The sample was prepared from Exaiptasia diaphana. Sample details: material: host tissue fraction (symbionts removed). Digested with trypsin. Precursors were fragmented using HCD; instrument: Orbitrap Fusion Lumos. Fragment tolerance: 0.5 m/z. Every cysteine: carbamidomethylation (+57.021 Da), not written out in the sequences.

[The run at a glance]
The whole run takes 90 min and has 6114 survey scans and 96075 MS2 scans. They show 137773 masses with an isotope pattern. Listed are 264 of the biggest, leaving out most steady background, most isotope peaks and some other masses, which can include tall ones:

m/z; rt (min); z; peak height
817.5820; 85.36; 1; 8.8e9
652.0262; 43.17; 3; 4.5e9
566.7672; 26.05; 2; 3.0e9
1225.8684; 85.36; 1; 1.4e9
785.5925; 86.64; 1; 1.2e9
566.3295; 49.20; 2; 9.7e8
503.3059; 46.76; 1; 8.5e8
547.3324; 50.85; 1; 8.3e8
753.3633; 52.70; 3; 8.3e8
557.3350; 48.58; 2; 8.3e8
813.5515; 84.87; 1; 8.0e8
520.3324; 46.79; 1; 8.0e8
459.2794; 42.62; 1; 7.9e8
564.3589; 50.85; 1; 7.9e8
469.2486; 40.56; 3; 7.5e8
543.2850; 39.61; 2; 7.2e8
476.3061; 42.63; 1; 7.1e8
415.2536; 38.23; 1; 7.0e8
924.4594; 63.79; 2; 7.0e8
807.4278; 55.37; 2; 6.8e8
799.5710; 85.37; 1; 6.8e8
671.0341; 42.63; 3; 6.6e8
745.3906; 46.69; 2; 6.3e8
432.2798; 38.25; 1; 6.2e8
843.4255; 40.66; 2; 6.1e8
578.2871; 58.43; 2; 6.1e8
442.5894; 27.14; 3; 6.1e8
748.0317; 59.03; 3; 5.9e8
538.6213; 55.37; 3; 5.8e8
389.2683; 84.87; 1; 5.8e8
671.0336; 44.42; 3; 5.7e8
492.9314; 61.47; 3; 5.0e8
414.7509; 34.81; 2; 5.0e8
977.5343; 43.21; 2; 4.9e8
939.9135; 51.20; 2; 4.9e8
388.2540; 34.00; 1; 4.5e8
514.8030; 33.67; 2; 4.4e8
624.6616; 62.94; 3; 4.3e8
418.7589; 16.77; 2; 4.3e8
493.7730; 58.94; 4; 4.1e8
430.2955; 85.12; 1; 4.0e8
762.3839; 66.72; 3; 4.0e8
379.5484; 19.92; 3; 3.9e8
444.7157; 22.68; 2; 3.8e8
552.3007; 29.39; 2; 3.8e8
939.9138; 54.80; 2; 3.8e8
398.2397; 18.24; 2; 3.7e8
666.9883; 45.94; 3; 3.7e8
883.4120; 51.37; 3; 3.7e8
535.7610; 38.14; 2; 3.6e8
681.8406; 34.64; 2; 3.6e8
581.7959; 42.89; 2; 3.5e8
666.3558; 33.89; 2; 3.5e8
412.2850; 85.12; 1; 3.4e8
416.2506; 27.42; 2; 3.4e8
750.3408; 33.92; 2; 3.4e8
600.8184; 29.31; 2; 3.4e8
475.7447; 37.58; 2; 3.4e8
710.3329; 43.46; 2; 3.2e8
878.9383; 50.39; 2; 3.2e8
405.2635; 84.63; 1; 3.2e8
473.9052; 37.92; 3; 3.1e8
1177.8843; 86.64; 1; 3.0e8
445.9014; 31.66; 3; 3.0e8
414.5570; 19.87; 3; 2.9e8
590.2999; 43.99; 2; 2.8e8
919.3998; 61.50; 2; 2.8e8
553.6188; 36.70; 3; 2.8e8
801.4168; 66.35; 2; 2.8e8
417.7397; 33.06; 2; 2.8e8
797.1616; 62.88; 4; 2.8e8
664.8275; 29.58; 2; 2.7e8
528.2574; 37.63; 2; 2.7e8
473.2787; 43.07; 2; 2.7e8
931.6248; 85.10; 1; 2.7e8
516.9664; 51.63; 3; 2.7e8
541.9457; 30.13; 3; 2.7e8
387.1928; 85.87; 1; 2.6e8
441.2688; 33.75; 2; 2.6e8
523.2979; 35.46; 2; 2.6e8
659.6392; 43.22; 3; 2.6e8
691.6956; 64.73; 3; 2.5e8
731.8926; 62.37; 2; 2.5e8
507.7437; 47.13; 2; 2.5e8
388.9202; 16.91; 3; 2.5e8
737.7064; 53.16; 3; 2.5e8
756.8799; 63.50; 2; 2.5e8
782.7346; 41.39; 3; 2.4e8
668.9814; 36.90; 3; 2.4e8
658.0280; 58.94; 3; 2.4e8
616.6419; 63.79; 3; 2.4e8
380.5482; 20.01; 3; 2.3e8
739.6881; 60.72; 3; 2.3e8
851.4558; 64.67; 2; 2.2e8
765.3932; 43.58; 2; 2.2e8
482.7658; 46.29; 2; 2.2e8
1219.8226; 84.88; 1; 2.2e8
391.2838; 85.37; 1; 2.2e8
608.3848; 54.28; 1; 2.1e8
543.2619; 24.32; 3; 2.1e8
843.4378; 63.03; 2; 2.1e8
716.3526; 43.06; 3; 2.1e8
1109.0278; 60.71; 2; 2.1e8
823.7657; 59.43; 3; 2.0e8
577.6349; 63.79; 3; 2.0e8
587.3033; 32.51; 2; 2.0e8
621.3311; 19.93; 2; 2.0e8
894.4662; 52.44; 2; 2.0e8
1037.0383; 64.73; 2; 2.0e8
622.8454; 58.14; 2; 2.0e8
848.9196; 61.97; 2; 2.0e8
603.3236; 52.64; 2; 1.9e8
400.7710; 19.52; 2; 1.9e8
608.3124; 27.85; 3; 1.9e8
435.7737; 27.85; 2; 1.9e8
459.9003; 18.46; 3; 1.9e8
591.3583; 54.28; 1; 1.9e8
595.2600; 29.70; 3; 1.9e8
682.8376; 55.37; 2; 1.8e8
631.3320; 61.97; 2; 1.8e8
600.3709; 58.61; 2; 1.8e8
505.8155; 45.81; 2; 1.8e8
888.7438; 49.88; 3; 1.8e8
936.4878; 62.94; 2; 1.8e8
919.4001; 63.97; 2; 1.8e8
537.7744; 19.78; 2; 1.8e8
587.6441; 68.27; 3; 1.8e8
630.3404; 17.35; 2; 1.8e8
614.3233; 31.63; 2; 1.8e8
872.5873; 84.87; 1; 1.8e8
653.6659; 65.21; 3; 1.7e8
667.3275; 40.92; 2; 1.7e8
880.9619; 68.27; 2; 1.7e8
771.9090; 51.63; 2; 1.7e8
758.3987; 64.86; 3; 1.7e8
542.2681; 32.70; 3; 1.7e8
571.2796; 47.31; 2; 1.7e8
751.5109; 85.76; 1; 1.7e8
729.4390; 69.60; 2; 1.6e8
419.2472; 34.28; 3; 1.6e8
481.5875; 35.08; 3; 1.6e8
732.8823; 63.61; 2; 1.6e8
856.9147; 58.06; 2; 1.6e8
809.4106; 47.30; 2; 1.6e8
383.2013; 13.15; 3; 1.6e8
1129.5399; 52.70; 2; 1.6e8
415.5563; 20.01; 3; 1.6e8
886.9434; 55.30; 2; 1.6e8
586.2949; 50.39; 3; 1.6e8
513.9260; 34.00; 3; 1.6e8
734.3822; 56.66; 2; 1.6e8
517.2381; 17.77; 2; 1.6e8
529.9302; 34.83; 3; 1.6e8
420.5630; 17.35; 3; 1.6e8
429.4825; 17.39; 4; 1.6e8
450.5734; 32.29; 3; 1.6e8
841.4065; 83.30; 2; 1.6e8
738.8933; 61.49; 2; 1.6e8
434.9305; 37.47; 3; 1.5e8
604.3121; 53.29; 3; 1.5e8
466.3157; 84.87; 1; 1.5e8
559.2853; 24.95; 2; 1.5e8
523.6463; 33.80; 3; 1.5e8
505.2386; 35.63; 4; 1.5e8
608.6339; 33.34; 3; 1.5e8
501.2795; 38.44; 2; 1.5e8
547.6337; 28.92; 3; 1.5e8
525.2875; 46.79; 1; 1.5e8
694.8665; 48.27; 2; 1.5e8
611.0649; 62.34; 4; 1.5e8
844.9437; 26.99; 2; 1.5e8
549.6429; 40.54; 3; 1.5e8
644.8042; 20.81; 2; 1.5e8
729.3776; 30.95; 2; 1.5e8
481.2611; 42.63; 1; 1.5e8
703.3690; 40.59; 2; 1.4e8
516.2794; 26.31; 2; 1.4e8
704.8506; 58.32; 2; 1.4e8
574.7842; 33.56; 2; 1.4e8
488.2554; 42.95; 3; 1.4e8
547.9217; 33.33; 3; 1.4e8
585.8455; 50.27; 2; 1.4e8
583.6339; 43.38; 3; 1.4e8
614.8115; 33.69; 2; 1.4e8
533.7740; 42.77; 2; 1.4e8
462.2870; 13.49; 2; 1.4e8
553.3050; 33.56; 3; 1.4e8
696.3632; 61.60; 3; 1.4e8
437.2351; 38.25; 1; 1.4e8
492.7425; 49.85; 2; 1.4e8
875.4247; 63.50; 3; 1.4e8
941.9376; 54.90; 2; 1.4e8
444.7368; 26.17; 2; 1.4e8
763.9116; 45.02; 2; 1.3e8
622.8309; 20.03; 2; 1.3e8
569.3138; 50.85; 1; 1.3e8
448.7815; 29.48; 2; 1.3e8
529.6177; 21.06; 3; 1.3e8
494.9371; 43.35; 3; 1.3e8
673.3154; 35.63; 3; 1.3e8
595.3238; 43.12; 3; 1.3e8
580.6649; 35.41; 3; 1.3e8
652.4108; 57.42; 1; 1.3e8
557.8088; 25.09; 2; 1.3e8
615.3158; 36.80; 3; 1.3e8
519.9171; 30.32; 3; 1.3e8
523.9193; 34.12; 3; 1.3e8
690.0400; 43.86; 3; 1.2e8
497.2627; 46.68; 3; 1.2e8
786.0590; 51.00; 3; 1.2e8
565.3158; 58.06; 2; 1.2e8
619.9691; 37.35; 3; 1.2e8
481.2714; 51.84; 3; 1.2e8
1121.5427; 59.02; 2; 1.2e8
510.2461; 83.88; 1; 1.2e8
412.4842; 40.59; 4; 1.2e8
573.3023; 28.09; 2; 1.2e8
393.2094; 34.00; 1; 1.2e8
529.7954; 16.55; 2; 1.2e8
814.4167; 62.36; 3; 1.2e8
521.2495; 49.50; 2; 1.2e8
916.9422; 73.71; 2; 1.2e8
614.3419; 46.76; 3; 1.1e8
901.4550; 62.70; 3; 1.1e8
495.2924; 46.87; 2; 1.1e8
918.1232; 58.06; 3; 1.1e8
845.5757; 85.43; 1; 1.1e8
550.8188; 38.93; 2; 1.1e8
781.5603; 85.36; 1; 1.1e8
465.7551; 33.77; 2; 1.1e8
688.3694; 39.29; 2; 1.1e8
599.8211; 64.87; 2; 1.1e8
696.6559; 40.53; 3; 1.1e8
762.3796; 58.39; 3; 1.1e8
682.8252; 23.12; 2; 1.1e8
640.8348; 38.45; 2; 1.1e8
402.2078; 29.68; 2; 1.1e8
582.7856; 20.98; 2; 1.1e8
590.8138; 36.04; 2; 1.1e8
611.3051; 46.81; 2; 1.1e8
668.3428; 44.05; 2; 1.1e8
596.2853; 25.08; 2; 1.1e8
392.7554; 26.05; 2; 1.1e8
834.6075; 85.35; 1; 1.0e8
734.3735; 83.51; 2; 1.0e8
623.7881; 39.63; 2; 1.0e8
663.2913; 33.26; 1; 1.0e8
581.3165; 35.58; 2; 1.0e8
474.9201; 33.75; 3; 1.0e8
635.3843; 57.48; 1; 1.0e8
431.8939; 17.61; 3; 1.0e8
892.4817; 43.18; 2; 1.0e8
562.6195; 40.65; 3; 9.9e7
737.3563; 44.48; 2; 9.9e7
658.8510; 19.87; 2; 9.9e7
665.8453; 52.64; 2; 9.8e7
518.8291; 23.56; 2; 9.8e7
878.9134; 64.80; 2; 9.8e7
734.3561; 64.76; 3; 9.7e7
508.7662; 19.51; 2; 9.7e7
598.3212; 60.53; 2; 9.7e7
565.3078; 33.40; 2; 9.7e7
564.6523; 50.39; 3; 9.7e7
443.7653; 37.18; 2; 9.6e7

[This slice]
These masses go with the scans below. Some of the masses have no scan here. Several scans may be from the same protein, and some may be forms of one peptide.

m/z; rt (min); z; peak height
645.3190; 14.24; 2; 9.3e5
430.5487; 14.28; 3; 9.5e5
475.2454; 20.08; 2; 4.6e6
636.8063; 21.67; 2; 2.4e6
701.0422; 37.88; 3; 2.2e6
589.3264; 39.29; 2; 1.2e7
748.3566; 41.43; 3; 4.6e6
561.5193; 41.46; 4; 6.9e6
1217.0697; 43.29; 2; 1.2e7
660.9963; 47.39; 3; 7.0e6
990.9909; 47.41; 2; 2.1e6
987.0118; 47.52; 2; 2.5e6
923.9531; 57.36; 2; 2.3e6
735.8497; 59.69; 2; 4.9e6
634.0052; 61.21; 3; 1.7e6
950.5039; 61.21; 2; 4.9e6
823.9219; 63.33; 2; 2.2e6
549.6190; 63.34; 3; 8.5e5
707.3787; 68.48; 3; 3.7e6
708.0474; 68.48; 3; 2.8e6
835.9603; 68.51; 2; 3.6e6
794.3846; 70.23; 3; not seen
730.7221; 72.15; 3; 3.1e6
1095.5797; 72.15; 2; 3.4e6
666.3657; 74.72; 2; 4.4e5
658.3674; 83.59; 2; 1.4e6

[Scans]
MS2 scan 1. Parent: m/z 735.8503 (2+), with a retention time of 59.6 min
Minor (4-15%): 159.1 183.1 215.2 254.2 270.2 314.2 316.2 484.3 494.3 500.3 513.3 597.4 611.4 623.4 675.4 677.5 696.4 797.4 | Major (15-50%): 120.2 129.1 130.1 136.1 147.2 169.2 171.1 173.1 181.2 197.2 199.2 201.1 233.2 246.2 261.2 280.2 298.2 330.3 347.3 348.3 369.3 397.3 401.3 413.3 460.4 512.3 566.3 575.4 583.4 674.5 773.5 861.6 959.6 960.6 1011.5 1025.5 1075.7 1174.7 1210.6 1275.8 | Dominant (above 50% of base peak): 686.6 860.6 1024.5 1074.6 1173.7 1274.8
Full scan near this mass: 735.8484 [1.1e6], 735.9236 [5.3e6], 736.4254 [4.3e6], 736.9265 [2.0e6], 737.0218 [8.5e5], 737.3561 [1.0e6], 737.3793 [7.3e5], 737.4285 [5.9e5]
Peak identities:
120.2,imm F
129.1,y1-H2O
147.2,y1
233.2,a2
261.2,b2
330.3,b3-H2O
348.3,b3
566.3,y5
1024.5,y9
1025.5,y9 13C
1210.6,y11
First choice: IFSVPDFVGDSCK
Conf.: highly likely, 90%

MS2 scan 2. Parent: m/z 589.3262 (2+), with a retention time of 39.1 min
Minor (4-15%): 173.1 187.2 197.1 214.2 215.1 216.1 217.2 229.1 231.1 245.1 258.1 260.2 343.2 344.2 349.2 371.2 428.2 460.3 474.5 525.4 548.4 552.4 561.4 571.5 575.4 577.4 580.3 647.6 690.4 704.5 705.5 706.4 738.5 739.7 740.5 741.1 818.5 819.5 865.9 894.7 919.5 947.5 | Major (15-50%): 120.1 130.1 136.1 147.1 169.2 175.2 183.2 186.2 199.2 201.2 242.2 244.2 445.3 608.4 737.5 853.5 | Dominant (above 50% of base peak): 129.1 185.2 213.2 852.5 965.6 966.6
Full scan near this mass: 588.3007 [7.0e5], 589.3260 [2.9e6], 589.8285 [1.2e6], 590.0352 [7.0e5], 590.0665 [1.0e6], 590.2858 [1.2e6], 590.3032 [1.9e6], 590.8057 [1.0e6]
Peak identities:
129.1,y1-H2O
136.1,imm Y
147.1,y1
185.2,a2
213.2,b2
242.2,y2-H2O
260.2,y2
445.3,y4
552.4,b5-H2O
580.3,prec-H2O++
608.4,y5
737.5,y6
738.5,y6 13C
852.5,y7
853.5,y7 13C
947.5,y8-H2O
965.6,y8
966.6,y8 13C
First choice: VIIDEYGQIK
Conf.: almost certain, 99%

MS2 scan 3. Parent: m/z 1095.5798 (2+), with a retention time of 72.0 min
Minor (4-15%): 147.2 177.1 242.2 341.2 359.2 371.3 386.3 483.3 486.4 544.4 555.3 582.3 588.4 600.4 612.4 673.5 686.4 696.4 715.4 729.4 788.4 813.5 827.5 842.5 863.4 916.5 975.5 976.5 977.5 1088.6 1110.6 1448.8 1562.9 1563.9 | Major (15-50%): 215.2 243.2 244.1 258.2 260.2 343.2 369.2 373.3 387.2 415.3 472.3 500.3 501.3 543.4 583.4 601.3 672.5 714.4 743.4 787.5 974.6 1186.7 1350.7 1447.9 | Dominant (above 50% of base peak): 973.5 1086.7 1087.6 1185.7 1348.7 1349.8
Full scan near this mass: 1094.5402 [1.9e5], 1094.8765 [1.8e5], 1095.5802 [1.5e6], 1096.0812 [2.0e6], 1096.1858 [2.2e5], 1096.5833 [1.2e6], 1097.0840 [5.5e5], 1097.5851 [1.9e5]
Peak identities:
147.2,y1
215.2,a2
242.2,y2-H2O
243.2,b2
260.2,y2
359.2,a4
369.2,b4-H2O
373.3,y3
387.2,b4
472.3,a5
483.3,b5-NH3
486.4,y4
500.3,b5
543.4,y5
600.4,a6
672.5,y6
673.5,y6 13C
743.4,b7
787.5,y7
788.4,y7 13C
842.5,b8
916.5,y8
973.5,y9
974.6,y9 13C
1185.7,y11
1186.7,y11 13C
1348.7,y12
1349.8,y12 13C
1447.9,y13
1448.8,y13 13C
1562.9,y14
1563.9,y14 13C
First choice: LESGIQDVYVLGEDEGLILK
Conf.: almost certain, 99%

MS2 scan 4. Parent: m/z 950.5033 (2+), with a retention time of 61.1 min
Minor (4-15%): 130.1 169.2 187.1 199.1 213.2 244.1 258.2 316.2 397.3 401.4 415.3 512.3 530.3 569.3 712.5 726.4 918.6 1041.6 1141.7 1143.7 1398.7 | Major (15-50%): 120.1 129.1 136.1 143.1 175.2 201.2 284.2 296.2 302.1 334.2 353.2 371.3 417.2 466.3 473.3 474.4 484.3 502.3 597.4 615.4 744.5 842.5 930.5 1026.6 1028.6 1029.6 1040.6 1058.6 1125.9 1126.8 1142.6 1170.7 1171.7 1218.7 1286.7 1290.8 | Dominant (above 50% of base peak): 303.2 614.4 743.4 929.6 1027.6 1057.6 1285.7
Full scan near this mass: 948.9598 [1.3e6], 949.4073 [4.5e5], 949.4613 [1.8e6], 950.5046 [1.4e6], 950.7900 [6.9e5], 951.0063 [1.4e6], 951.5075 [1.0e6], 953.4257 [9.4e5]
Peak identities:
175.2,y1
201.2,b2
296.2,b3-H2O
303.2,y2
397.3,b4-H2O
415.3,b4
484.3,b5-H2O
502.3,b5
597.4,b6-H2O or y5-NH3
614.4,y5
615.4,b6
712.5,b7-H2O
726.4,y6-NH3
743.4,y6
744.5,y6 13C
842.5,y7
929.6,y8
930.5,y8 13C
1040.6,b10-H2O or y9-NH3
1057.6,y9
1170.7,y10
1171.7,y10 13C
1285.7,y11
1398.7,y12
First choice: LSITSIDIQSVEPVDQR
Conf.: almost certain, 99%

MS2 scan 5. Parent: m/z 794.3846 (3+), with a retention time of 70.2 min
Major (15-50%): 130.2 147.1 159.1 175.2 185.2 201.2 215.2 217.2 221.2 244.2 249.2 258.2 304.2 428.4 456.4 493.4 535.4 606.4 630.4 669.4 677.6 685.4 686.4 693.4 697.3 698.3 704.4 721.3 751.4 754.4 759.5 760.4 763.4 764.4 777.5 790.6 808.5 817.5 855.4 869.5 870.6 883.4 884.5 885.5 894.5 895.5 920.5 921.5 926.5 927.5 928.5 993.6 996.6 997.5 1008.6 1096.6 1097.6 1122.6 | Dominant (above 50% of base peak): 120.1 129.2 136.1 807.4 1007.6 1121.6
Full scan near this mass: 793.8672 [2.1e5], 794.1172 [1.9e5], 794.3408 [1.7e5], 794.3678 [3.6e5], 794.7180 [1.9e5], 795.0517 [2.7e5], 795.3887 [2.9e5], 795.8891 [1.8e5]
Peak identities:
159.1,a2
175.2,y1
606.4,b11++
669.4,b6
697.3,b13-H2O++
721.3,y12++
807.4,y14++
First choice: EGIQKIPTACITVEDAEMMSR picked at isotope +2
Conf.: about even, 40%
Competing matches: KYEM(ox)FAQTLQQSRGFGGNFR (less likely, 20%)
More than one peptide fits the precursor and some of the fragments.

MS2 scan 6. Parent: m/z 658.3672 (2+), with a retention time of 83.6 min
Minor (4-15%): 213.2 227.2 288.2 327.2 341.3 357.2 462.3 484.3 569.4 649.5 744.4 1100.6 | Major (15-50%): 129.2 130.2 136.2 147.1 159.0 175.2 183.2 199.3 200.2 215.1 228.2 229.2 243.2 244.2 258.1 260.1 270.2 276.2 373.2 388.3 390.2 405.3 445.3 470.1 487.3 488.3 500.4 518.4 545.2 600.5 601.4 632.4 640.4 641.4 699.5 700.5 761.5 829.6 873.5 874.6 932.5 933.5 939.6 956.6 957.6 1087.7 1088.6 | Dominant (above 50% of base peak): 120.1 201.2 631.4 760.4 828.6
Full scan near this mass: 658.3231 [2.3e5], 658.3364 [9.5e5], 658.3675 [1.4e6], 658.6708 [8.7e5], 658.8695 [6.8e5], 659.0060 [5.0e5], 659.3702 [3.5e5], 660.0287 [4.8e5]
Peak identities:
129.2,y1-H2O
147.1,y1
201.2,a2
229.2,b2
260.1,y2
373.2,y3
487.3,y4
600.5,y5
649.5,prec-H2O++
699.5,y6
700.5,y6 13C
828.6,y7
829.6,y7 13C
939.6,y8-NH3
956.6,y8
957.6,y8 13C
1087.7,y9
1088.6,y9 13C
First choice: DIMQEVLNLLK
Conf.: almost certain, 99%

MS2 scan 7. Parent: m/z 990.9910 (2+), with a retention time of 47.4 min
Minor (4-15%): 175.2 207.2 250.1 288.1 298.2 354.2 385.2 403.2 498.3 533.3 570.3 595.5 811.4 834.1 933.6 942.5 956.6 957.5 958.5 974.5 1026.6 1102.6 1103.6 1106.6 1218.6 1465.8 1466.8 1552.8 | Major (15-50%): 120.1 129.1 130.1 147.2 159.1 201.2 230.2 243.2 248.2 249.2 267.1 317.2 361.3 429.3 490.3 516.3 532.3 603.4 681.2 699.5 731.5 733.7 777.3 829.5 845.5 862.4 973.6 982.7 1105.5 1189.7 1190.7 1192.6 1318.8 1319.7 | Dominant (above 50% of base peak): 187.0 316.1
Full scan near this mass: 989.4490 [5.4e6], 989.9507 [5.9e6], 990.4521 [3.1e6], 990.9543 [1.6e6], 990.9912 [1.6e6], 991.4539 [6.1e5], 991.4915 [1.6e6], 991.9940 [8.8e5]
Peak identities:
120.1,imm F
129.1,y1-H2O
147.2,y1
159.1,a2
187.0,b2
230.2,y2-H2O
248.2,y2
288.1,a3
298.2,b3-H2O
316.1,b3
361.3,y3
429.3,b4
490.3,y4
498.3,b5-H2O
516.3,b5
595.5,y10++
603.4,y5
731.5,y6
733.7,y12++
845.5,y7
933.6,y16++
956.6,y8-NH3
973.6,y8
974.5,y8 13C
1102.6,y9
1189.7,y10
1190.7,y10 13C
1318.8,y11
1319.7,y11 13C
1465.8,y12
1552.8,y13
First choice: DAELSFESEQNKLEITK
Conf.: almost certain, 99%

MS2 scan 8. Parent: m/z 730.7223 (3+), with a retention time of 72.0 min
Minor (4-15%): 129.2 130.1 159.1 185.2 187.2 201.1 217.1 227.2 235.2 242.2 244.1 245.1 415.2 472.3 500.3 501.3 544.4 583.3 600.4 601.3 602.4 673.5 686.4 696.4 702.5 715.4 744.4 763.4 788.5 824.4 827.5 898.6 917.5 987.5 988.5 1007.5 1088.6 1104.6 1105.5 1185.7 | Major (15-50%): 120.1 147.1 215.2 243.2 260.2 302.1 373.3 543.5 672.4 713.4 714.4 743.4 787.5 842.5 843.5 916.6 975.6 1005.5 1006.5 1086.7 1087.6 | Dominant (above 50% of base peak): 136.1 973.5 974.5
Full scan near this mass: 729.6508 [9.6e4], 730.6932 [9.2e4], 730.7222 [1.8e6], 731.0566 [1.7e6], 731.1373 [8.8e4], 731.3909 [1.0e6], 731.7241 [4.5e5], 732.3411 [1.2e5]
The same neutral mass as scan 3, at another charge and at about the same time. The peaks in common include that scan's y2, y3, y5, y6, y7, y8, y9 and y11.
Peak identities:
129.2,y1-H2O
136.1,imm Y
147.1,y1
187.2,y3++
215.2,a2
242.2,y2-H2O
243.2,b2
260.2,y2
302.1,a3
373.3,y3
472.3,a5
500.3,b5
543.5,y5
600.4,a6 or b11-H2O++
672.4,y6
673.5,y6 13C
702.5,b13++
743.4,b7
744.4,b7 13C
787.5,y7
788.5,y7 13C
824.4,b15++ or b8-H2O
842.5,b8
843.5,b8 13C
898.6,y8-H2O
916.6,y8
973.5,y9
988.5,b9-NH3
1005.5,b9
1006.5,b9 13C
1086.7,y10
1087.6,y10 13C
1104.6,b10
1105.5,b10 13C
1185.7,y11
First choice: LESGIQDVYVLGEDEGLILK
Conf.: almost certain, 99%

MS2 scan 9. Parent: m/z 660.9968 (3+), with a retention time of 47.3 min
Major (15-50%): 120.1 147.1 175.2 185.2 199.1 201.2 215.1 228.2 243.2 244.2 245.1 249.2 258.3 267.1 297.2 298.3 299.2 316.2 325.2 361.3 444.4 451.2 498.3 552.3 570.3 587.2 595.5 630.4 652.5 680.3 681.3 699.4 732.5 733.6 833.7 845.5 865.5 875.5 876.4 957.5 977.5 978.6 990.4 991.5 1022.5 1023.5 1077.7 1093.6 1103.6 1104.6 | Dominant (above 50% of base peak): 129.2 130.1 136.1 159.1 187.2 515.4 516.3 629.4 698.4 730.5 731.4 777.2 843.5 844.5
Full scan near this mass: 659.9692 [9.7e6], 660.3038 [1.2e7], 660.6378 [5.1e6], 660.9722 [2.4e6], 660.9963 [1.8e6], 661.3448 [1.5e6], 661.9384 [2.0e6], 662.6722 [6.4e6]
Same neutral mass as scan 7, at another charge and at about the same time. The peaks in common include that scan's b2, b3, y1, y3, y10++ and y12++.
Peak identities:
120.1,imm F
129.2,y1-H2O
147.1,y1
159.1,a2
187.2,b2
316.2,b3
325.2,y8+++
361.3,y3
498.3,b5-H2O
552.3,y9++
595.5,y10++
733.6,y12++
777.2,y13++
833.7,y14++
First choice: DAELSFESEQNKLEITK
Conf.: almost certain, 99%

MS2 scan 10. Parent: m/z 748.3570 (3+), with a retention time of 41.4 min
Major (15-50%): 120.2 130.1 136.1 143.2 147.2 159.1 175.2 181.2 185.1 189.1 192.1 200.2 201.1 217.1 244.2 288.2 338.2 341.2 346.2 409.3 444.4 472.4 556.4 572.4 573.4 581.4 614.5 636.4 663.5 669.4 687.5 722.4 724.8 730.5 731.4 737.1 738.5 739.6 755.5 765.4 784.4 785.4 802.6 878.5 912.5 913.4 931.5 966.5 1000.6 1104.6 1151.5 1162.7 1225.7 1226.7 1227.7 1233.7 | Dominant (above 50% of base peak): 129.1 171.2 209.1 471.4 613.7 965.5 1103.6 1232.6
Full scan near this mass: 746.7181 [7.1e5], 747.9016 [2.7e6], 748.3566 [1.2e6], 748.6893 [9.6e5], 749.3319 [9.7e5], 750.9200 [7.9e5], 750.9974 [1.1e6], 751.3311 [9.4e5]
Peak identities:
120.2,imm F
175.2,y1
181.2,a2
209.1,b2
288.2,y2
338.2,b3
409.3,b4
444.4,y4
556.4,b5
572.4,y5
573.4,y5 13C
669.4,b6
687.5,y6
724.8,y19+++
730.5,y13++
784.4,b7
802.6,y7
912.5,b8
913.4,b8 13C
931.5,y8
1103.6,y10
1104.6,y10 13C
1232.6,y11
1233.7,y11 13C
First choice: AHEAFIDQVEGDEDDKGVLR
Conf.: almost certain, 99%

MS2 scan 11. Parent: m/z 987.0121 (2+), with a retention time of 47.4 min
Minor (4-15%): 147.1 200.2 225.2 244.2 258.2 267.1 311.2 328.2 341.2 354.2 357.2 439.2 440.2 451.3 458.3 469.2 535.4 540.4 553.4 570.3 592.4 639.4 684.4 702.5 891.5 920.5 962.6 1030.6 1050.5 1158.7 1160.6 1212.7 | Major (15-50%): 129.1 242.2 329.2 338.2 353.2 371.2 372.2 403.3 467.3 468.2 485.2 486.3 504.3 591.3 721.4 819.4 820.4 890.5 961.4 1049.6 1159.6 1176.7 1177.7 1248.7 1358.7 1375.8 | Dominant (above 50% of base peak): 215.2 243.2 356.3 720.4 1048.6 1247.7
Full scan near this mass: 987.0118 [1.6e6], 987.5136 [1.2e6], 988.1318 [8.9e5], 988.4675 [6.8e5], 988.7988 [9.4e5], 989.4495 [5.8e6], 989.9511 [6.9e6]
Peak identities:
129.1,y1-H2O
147.1,y1
200.2,y2-H2O
215.2,a2
225.2,b2-H2O
243.2,b2
328.2,a3 or y3-H2O
329.2,y3-NH3
338.2,b3-H2O
356.3,b3
357.2,b3 13C
403.3,y4
467.3,b4-H2O
485.2,b4
504.3,y5
570.3,a5
591.3,y6
592.4,y6 13C
720.4,y7
721.4,y7 13C
819.4,y8
820.4,y8 13C
890.5,y9
891.5,y9 13C
961.4,y10
962.6,y10 13C
1048.6,y11
1049.6,y11 13C
1159.6,y12-NH3
1160.6,y12-NH3 13C
1176.7,y12
1177.7,y12 13C
1247.7,y13
1248.7,y13 13C
1358.7,y14-NH3
1375.8,y14
First choice: ELLELQAQSAAVESTGQAK
Conf.: almost certain, 99%

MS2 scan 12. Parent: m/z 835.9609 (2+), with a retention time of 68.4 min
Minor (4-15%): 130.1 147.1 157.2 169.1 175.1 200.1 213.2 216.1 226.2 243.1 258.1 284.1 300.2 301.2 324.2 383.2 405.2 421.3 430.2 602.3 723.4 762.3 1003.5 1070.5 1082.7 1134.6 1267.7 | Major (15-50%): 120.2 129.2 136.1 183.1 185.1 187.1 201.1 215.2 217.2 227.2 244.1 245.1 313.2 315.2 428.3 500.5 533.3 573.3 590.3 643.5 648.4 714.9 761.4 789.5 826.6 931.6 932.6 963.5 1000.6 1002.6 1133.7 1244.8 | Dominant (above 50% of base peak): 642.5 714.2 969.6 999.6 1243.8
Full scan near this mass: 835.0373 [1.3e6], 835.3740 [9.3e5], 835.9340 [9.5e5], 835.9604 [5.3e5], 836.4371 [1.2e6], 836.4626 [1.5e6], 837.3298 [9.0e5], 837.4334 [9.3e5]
Peak identities:
120.2,imm F
129.2,y1-H2O
147.1,y1
157.2,a2
185.1,b2
313.2,b3
428.3,b4
500.5,y9++
642.5,y6
643.5,y6 13C
789.5,y7
999.6,y9
1000.6,y9 13C
1243.8,y11
1244.8,y11 13C
First choice: LAQDPFPLFPGEVLK
Conf.: almost certain, 99%

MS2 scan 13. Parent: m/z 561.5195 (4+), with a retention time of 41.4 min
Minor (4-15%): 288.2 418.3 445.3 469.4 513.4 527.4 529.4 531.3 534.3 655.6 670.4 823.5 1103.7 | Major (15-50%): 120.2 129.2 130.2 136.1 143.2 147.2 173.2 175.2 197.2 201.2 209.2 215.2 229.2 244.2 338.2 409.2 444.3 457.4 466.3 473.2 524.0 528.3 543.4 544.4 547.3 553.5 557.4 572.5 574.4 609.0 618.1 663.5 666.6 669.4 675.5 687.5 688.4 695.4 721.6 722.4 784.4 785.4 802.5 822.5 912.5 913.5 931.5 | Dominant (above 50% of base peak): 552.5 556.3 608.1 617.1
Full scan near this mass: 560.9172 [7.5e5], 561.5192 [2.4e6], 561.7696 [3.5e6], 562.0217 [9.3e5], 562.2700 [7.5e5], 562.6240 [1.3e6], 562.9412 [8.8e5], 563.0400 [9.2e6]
The same neutral mass as scan 10, in a different charge state and at about the same time. The peaks in common include scan 10's y1, y2, y4, y5, y6, y7, y8 and y10.
Peak identities:
120.2,imm F
175.2,y1
209.2,b2
288.2,y2
338.2,b3
409.2,b4
444.3,y4
466.3,y8++
524.0,y9++
528.3,a5
552.5,y10++
556.3,b5
557.4,b5 13C
572.5,y5
608.1,y11-H2O++
617.1,y11++
666.6,y12++
669.4,b6
687.5,y6
721.6,b13++ or y13-H2O++
784.4,b7
802.5,y7
912.5,b8
931.5,y8
1103.7,y10
First choice: AHEAFIDQVEGDEDDKGVLR
Conf.: almost certain, 99%

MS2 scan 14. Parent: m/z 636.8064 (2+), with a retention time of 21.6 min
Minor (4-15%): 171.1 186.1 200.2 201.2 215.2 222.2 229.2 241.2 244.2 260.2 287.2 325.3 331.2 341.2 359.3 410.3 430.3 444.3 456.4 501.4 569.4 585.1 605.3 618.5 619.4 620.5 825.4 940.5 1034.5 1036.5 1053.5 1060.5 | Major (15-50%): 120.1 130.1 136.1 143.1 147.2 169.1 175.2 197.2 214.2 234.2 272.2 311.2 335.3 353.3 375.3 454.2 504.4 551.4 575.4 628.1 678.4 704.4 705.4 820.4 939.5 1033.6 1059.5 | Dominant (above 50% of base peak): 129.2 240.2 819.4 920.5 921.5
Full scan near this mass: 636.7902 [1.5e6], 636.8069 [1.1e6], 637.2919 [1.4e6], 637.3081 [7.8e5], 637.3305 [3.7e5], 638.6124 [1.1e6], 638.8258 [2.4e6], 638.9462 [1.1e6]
Peak identities:
175.2,y1
222.2,b2-H2O
240.2,b2
287.2,y2-NH3
325.3,a3
335.3,b3-H2O
353.3,b3
375.3,y3
410.3,y7++
454.2,b4
504.4,y4
569.4,b5
575.4,y5
628.1,prec-H2O++
704.4,y6
705.4,y6 13C
819.4,y7
820.4,y7 13C
920.5,y8
921.5,y8 13C
1033.6,y9
1034.5,y9 13C
First choice: (pyro)-QKITDEAEAER
Conf.: almost certain, 99%

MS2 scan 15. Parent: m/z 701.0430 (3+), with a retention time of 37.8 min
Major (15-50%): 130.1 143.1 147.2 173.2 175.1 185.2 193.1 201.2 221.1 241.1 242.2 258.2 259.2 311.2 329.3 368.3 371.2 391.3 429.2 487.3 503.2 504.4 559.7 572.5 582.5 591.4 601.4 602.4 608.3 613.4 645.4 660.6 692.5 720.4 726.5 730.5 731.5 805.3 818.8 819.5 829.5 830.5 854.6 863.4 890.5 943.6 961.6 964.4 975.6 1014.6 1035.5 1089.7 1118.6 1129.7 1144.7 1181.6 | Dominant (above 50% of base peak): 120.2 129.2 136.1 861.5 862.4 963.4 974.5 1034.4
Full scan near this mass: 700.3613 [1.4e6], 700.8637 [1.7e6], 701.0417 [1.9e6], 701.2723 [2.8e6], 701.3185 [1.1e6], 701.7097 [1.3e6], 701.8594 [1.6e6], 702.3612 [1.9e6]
Relative to scan 11, this peptide measures about 128.10 Da heavier. Recurring here: that scan's y1, y5, y6, y7, y8, y9 and y10. Moved by the same mass: that scan's b2 to 371.2 (b3 here), b4 to 613.4 (b5 here).
Peak identities:
129.2,y1-H2O
147.2,y1
241.1,b2-NH3
258.2,b2
371.2,b3
487.3,y5-NH3
504.4,y5
591.4,y6
613.4,b5
720.4,y7
726.5,b6
819.5,y8
854.6,b7
890.5,y9
961.6,y10
First choice: KELLELQAQSAAVESTGQAK
Conf.: almost certain, 99%

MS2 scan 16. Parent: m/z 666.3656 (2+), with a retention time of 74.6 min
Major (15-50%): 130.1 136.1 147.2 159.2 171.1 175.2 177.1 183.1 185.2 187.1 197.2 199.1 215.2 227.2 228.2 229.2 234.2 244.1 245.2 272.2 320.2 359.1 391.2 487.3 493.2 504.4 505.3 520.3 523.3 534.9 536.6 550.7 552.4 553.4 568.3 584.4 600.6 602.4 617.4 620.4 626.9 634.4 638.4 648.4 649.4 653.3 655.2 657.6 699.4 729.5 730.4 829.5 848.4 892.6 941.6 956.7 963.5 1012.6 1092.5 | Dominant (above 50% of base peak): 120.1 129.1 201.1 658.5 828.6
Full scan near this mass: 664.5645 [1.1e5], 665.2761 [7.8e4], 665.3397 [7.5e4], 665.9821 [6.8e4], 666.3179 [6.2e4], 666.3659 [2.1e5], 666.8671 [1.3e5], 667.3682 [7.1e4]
Compared with scan 6, this peptide measures about 16.00 Da heavier. Recurring here: scan 6's b2, y1, y4, y5, y6, y7 and y8.
Peak identities:
129.1,y1-H2O
147.2,y1
201.1,a2
229.2,b2
487.3,y4
504.4,b4
552.4,y9++
600.6,y5
657.6,prec-H2O++
699.4,y6
828.6,y7
829.5,y7 13C
941.6,b8-H2O
956.7,y8
First choice: DIM(ox)QEVLNLLK
Conf.: almost certain, 99%

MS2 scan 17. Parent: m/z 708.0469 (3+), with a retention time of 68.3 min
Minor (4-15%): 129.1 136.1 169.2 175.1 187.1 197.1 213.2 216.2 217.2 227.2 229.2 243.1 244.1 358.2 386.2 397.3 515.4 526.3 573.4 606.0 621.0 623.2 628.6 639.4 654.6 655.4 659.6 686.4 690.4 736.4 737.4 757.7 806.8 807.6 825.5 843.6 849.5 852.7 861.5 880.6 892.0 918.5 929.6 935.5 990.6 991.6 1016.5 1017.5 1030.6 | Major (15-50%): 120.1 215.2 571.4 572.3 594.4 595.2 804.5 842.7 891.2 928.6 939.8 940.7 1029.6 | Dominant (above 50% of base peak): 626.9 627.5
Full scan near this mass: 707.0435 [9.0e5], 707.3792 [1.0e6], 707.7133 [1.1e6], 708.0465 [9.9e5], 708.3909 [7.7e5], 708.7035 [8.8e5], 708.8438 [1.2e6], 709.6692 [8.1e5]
Peak identities:
175.1,y1
215.2,a2
243.1,b2
515.4,y10++
571.4,y5
572.3,y5 13C
594.4,y17+++
626.9,y18+++
686.4,y6
736.4,b7
757.7,y14++
842.7,y16++
880.6,b17++
891.2,y17++
928.6,y9
929.6,y9 13C
939.8,y18++
1029.6,y10
1030.6,y10 13C
First choice: ELPPAVEELLTGGKDPLADR picked at isotope +2
Conf.: almost certain, 99%

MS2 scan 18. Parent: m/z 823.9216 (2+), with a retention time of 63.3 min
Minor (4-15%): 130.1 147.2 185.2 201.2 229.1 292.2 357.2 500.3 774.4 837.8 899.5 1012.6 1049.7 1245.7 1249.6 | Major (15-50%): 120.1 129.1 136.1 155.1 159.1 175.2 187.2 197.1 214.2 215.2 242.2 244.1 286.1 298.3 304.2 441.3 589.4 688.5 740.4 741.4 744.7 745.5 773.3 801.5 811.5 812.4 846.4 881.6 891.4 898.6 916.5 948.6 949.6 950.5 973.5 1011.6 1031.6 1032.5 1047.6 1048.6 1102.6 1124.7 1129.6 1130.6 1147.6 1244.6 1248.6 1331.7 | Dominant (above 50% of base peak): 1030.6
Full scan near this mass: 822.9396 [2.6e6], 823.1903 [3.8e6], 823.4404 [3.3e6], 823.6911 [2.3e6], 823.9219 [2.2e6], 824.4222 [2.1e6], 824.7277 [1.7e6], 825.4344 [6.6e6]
Peak identities:
159.1,imm W
175.2,y1
187.2,a2
197.1,b2-H2O
215.2,b2
298.3,b3-H2O
500.3,b5-H2O
589.4,y4
688.5,y5
801.5,y6
846.4,b9
898.6,y7-H2O
916.5,y7
973.5,y8
1030.6,y9
1031.6,y9 13C
1129.6,y10
1130.6,y10 13C
1244.6,y11
1245.7,y11 13C
1331.7,y12
First choice: LTTSDVGGDIVEWVR
Conf.: almost certain, 99%

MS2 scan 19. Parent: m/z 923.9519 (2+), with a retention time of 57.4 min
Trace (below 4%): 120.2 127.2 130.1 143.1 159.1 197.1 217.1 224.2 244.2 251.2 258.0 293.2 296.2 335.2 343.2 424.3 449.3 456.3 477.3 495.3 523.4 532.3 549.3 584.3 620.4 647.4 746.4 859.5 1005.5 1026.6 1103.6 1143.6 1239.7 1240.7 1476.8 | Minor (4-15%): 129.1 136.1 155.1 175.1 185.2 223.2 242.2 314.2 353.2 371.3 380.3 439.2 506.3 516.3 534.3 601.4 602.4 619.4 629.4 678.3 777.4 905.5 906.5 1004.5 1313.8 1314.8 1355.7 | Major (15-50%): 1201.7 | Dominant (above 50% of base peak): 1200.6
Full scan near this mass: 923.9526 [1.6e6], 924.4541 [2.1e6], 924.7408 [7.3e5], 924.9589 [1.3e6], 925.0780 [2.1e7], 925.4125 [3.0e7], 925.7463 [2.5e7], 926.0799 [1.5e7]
Peak identities:
127.2,a2
136.1,imm Y
155.1,b2
175.1,y1
242.2,b3
343.2,a4
353.2,b4-H2O
371.3,b4
506.3,a5
516.3,b5-H2O
532.3,y4-NH3
534.3,b5
549.3,y4
619.4,a6
629.4,b6-H2O
647.4,b6
678.3,y5
777.4,y6
905.5,y7
906.5,y7 13C
1004.5,y8
1005.5,y8 13C
1103.6,y9
1200.6,y10
1201.7,y10 13C
1313.8,y11
1314.8,y11 13C
1476.8,y12
First choice: GPSEYIPVVQVEVCDR
Conf.: almost certain, 99%

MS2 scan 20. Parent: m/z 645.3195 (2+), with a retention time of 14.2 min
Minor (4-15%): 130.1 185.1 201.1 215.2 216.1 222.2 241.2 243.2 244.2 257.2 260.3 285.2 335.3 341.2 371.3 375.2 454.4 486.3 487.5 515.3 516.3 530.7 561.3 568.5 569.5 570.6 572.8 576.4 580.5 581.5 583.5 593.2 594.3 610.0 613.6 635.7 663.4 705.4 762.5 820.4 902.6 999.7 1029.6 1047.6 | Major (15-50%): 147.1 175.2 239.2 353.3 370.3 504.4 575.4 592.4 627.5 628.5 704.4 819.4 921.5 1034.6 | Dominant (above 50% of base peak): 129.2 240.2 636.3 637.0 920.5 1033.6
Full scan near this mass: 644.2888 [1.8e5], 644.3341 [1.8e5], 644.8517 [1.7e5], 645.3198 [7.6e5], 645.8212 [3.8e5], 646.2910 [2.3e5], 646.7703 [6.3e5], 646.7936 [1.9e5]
Compared with scan 14, the neutral mass is about 17.03 Da heavier. Shared peaks include that scan's y1, y3, y4, y5, y6, y7, y8 and y9. Shifted by that mass: scan 14's b2 to 257.2, b3 to 370.3.
Peak identities:
175.2,y1
239.2,b2-H2O
240.2,b2-NH3
257.2,b2
353.3,b3-NH3
370.3,b3
375.2,y3
454.4,b4-NH3
486.3,y4-H2O
504.4,y4
568.5,b5-H2O
569.5,b5-NH3
575.4,y5
576.4,y5 13C
581.5,y10++
636.3,prec-H2O++
704.4,y6
705.4,y6 13C
819.4,y7
820.4,y7 13C
902.6,y8-H2O
920.5,y8
921.5,y8 13C
1033.6,y9
1034.6,y9 13C
First choice: QKITDEAEAER
Conf.: almost certain, 99%

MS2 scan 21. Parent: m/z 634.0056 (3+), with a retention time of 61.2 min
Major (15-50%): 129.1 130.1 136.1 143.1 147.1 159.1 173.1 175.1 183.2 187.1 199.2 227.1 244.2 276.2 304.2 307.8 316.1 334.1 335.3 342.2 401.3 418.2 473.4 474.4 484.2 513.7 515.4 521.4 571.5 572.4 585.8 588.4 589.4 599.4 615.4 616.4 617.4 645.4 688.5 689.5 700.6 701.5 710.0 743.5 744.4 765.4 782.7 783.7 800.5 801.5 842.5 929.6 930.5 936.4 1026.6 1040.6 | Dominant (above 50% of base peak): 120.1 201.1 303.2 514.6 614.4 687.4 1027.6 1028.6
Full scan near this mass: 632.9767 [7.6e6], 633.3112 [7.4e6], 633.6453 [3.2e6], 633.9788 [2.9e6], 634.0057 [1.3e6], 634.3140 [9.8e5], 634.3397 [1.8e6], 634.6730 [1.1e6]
Same neutral mass as scan 4, at another charge and at about the same time. The peaks in common include that scan's b2, y1, y2, y5, y7 and y8.
Peak identities:
173.1,a2
175.1,y1
183.2,b2-H2O
201.1,b2
303.2,y2
307.8,y5++
418.2,y3
585.8,y10++
614.4,y5
743.5,y6 or y13++
842.5,y7
929.6,y8
1040.6,b10-H2O or y9-NH3
First choice: LSITSIDIQSVEPVDQR
Conf.: almost certain, 99%

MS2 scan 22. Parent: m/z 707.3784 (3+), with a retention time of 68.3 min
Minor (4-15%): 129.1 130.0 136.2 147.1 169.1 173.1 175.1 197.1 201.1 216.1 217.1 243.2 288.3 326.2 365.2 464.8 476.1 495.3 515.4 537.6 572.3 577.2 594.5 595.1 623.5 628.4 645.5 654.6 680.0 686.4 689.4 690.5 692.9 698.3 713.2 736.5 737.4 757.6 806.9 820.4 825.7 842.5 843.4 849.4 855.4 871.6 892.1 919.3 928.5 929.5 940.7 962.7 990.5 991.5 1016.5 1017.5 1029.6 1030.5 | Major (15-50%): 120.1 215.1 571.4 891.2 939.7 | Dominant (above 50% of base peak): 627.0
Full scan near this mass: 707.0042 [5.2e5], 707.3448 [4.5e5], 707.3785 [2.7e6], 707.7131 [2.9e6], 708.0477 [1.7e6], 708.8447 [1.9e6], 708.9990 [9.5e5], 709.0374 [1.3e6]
Peak identities:
175.1,y1
215.1,a2
243.2,b2
464.8,y9++
515.4,y10++
571.4,y5
572.3,y5 13C
594.5,y17+++
627.0,y18+++
628.4,y12++
686.4,y6
692.9,y13++
736.5,b7
737.4,b7 13C
757.6,y14++
806.9,y15++
842.5,y16++
891.2,y17++
928.5,y9
929.5,y9 13C
939.7,y18++
1029.6,y10
1030.5,y10 13C
First choice: ELPPAVEELLTGGKDPLADR
Conf.: almost certain, 99%

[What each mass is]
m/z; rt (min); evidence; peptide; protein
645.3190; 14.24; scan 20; QKITDEAEAER; Major vault protein (A0A913Y779)
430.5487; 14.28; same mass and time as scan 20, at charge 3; QKITDEAEAER; Major vault protein (A0A913Y779)
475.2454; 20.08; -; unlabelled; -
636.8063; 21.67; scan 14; (pyro)-QKITDEAEAER; Major vault protein (A0A913Y779)
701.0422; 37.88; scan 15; KELLELQAQSAAVESTGQAK; Major vault protein (A0A913Y779)
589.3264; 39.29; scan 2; VIIDEYGQIK; Major vault protein (A0A913Y779)
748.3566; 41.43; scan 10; AHEAFIDQVEGDEDDKGVLR; Major vault protein (A0A913Y779)
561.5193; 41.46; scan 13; AHEAFIDQVEGDEDDKGVLR; Major vault protein (A0A913Y779)
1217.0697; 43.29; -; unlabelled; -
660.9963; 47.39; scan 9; DAELSFESEQNKLEITK; Major vault protein (A0A913Y779)
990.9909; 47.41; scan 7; DAELSFESEQNKLEITK; Major vault protein (A0A913Y779)
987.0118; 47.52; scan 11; ELLELQAQSAAVESTGQAK; Major vault protein (A0A913Y779)
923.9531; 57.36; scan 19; GPSEYIPVVQVEVCDR; Major vault protein (A0A913Y779)
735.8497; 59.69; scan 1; IFSVPDFVGDSCK; Major vault protein (A0A913Y779)
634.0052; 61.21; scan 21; LSITSIDIQSVEPVDQR; Major vault protein (A0A913Y779)
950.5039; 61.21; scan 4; LSITSIDIQSVEPVDQR; Major vault protein (A0A913Y779)
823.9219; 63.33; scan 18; LTTSDVGGDIVEWVR; Carboxypeptidase Q (A0A913YP86)
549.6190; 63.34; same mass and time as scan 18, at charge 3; LTTSDVGGDIVEWVR; Carboxypeptidase Q (A0A913YP86)
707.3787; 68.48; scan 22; ELPPAVEELLTGGKDPLADR; Major vault protein (A0A913Y779)
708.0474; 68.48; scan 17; ELPPAVEELLTGGKDPLADR picked at isotope +2; Major vault protein (A0A913Y779)
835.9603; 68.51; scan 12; LAQDPFPLFPGEVLK; Major vault protein (A0A913Y779)
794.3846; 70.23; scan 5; EGIQKIPTACITVEDAEMMSR picked at isotope +2 (only a guess); Carboxypeptidase Q (A0A913YP86), if the peptide is right
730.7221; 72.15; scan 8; LESGIQDVYVLGEDEGLILK; Major vault protein (A0A913Y779)
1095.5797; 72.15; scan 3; LESGIQDVYVLGEDEGLILK; Major vault protein (A0A913Y779)
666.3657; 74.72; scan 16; DIM(ox)QEVLNLLK; Carboxypeptidase Q (A0A913YP86)
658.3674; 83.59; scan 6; DIMQEVLNLLK; Carboxypeptidase Q (A0A913YP86)

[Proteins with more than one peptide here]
- Scans 1, 2, 3, 4, 7, 8, 9, 10, 11, 12, 13, 14, 15, 17, 19, 20, 21 and 22: 12 peptides of Major vault protein (A0A913Y779). These scans cover residues 103-112, 122-136, 346-385, 395-410, 452-471, 594-606, 656-672, 714-724, 727-746 and 790-806 of its 848 residues.
- Scans 6, 16 and 18: 2 peptides of Carboxypeptidase Q (A0A913YP86). These scans cover residues 406-416 and 423-437 of its 494 residues. Scan 5 may belong here too.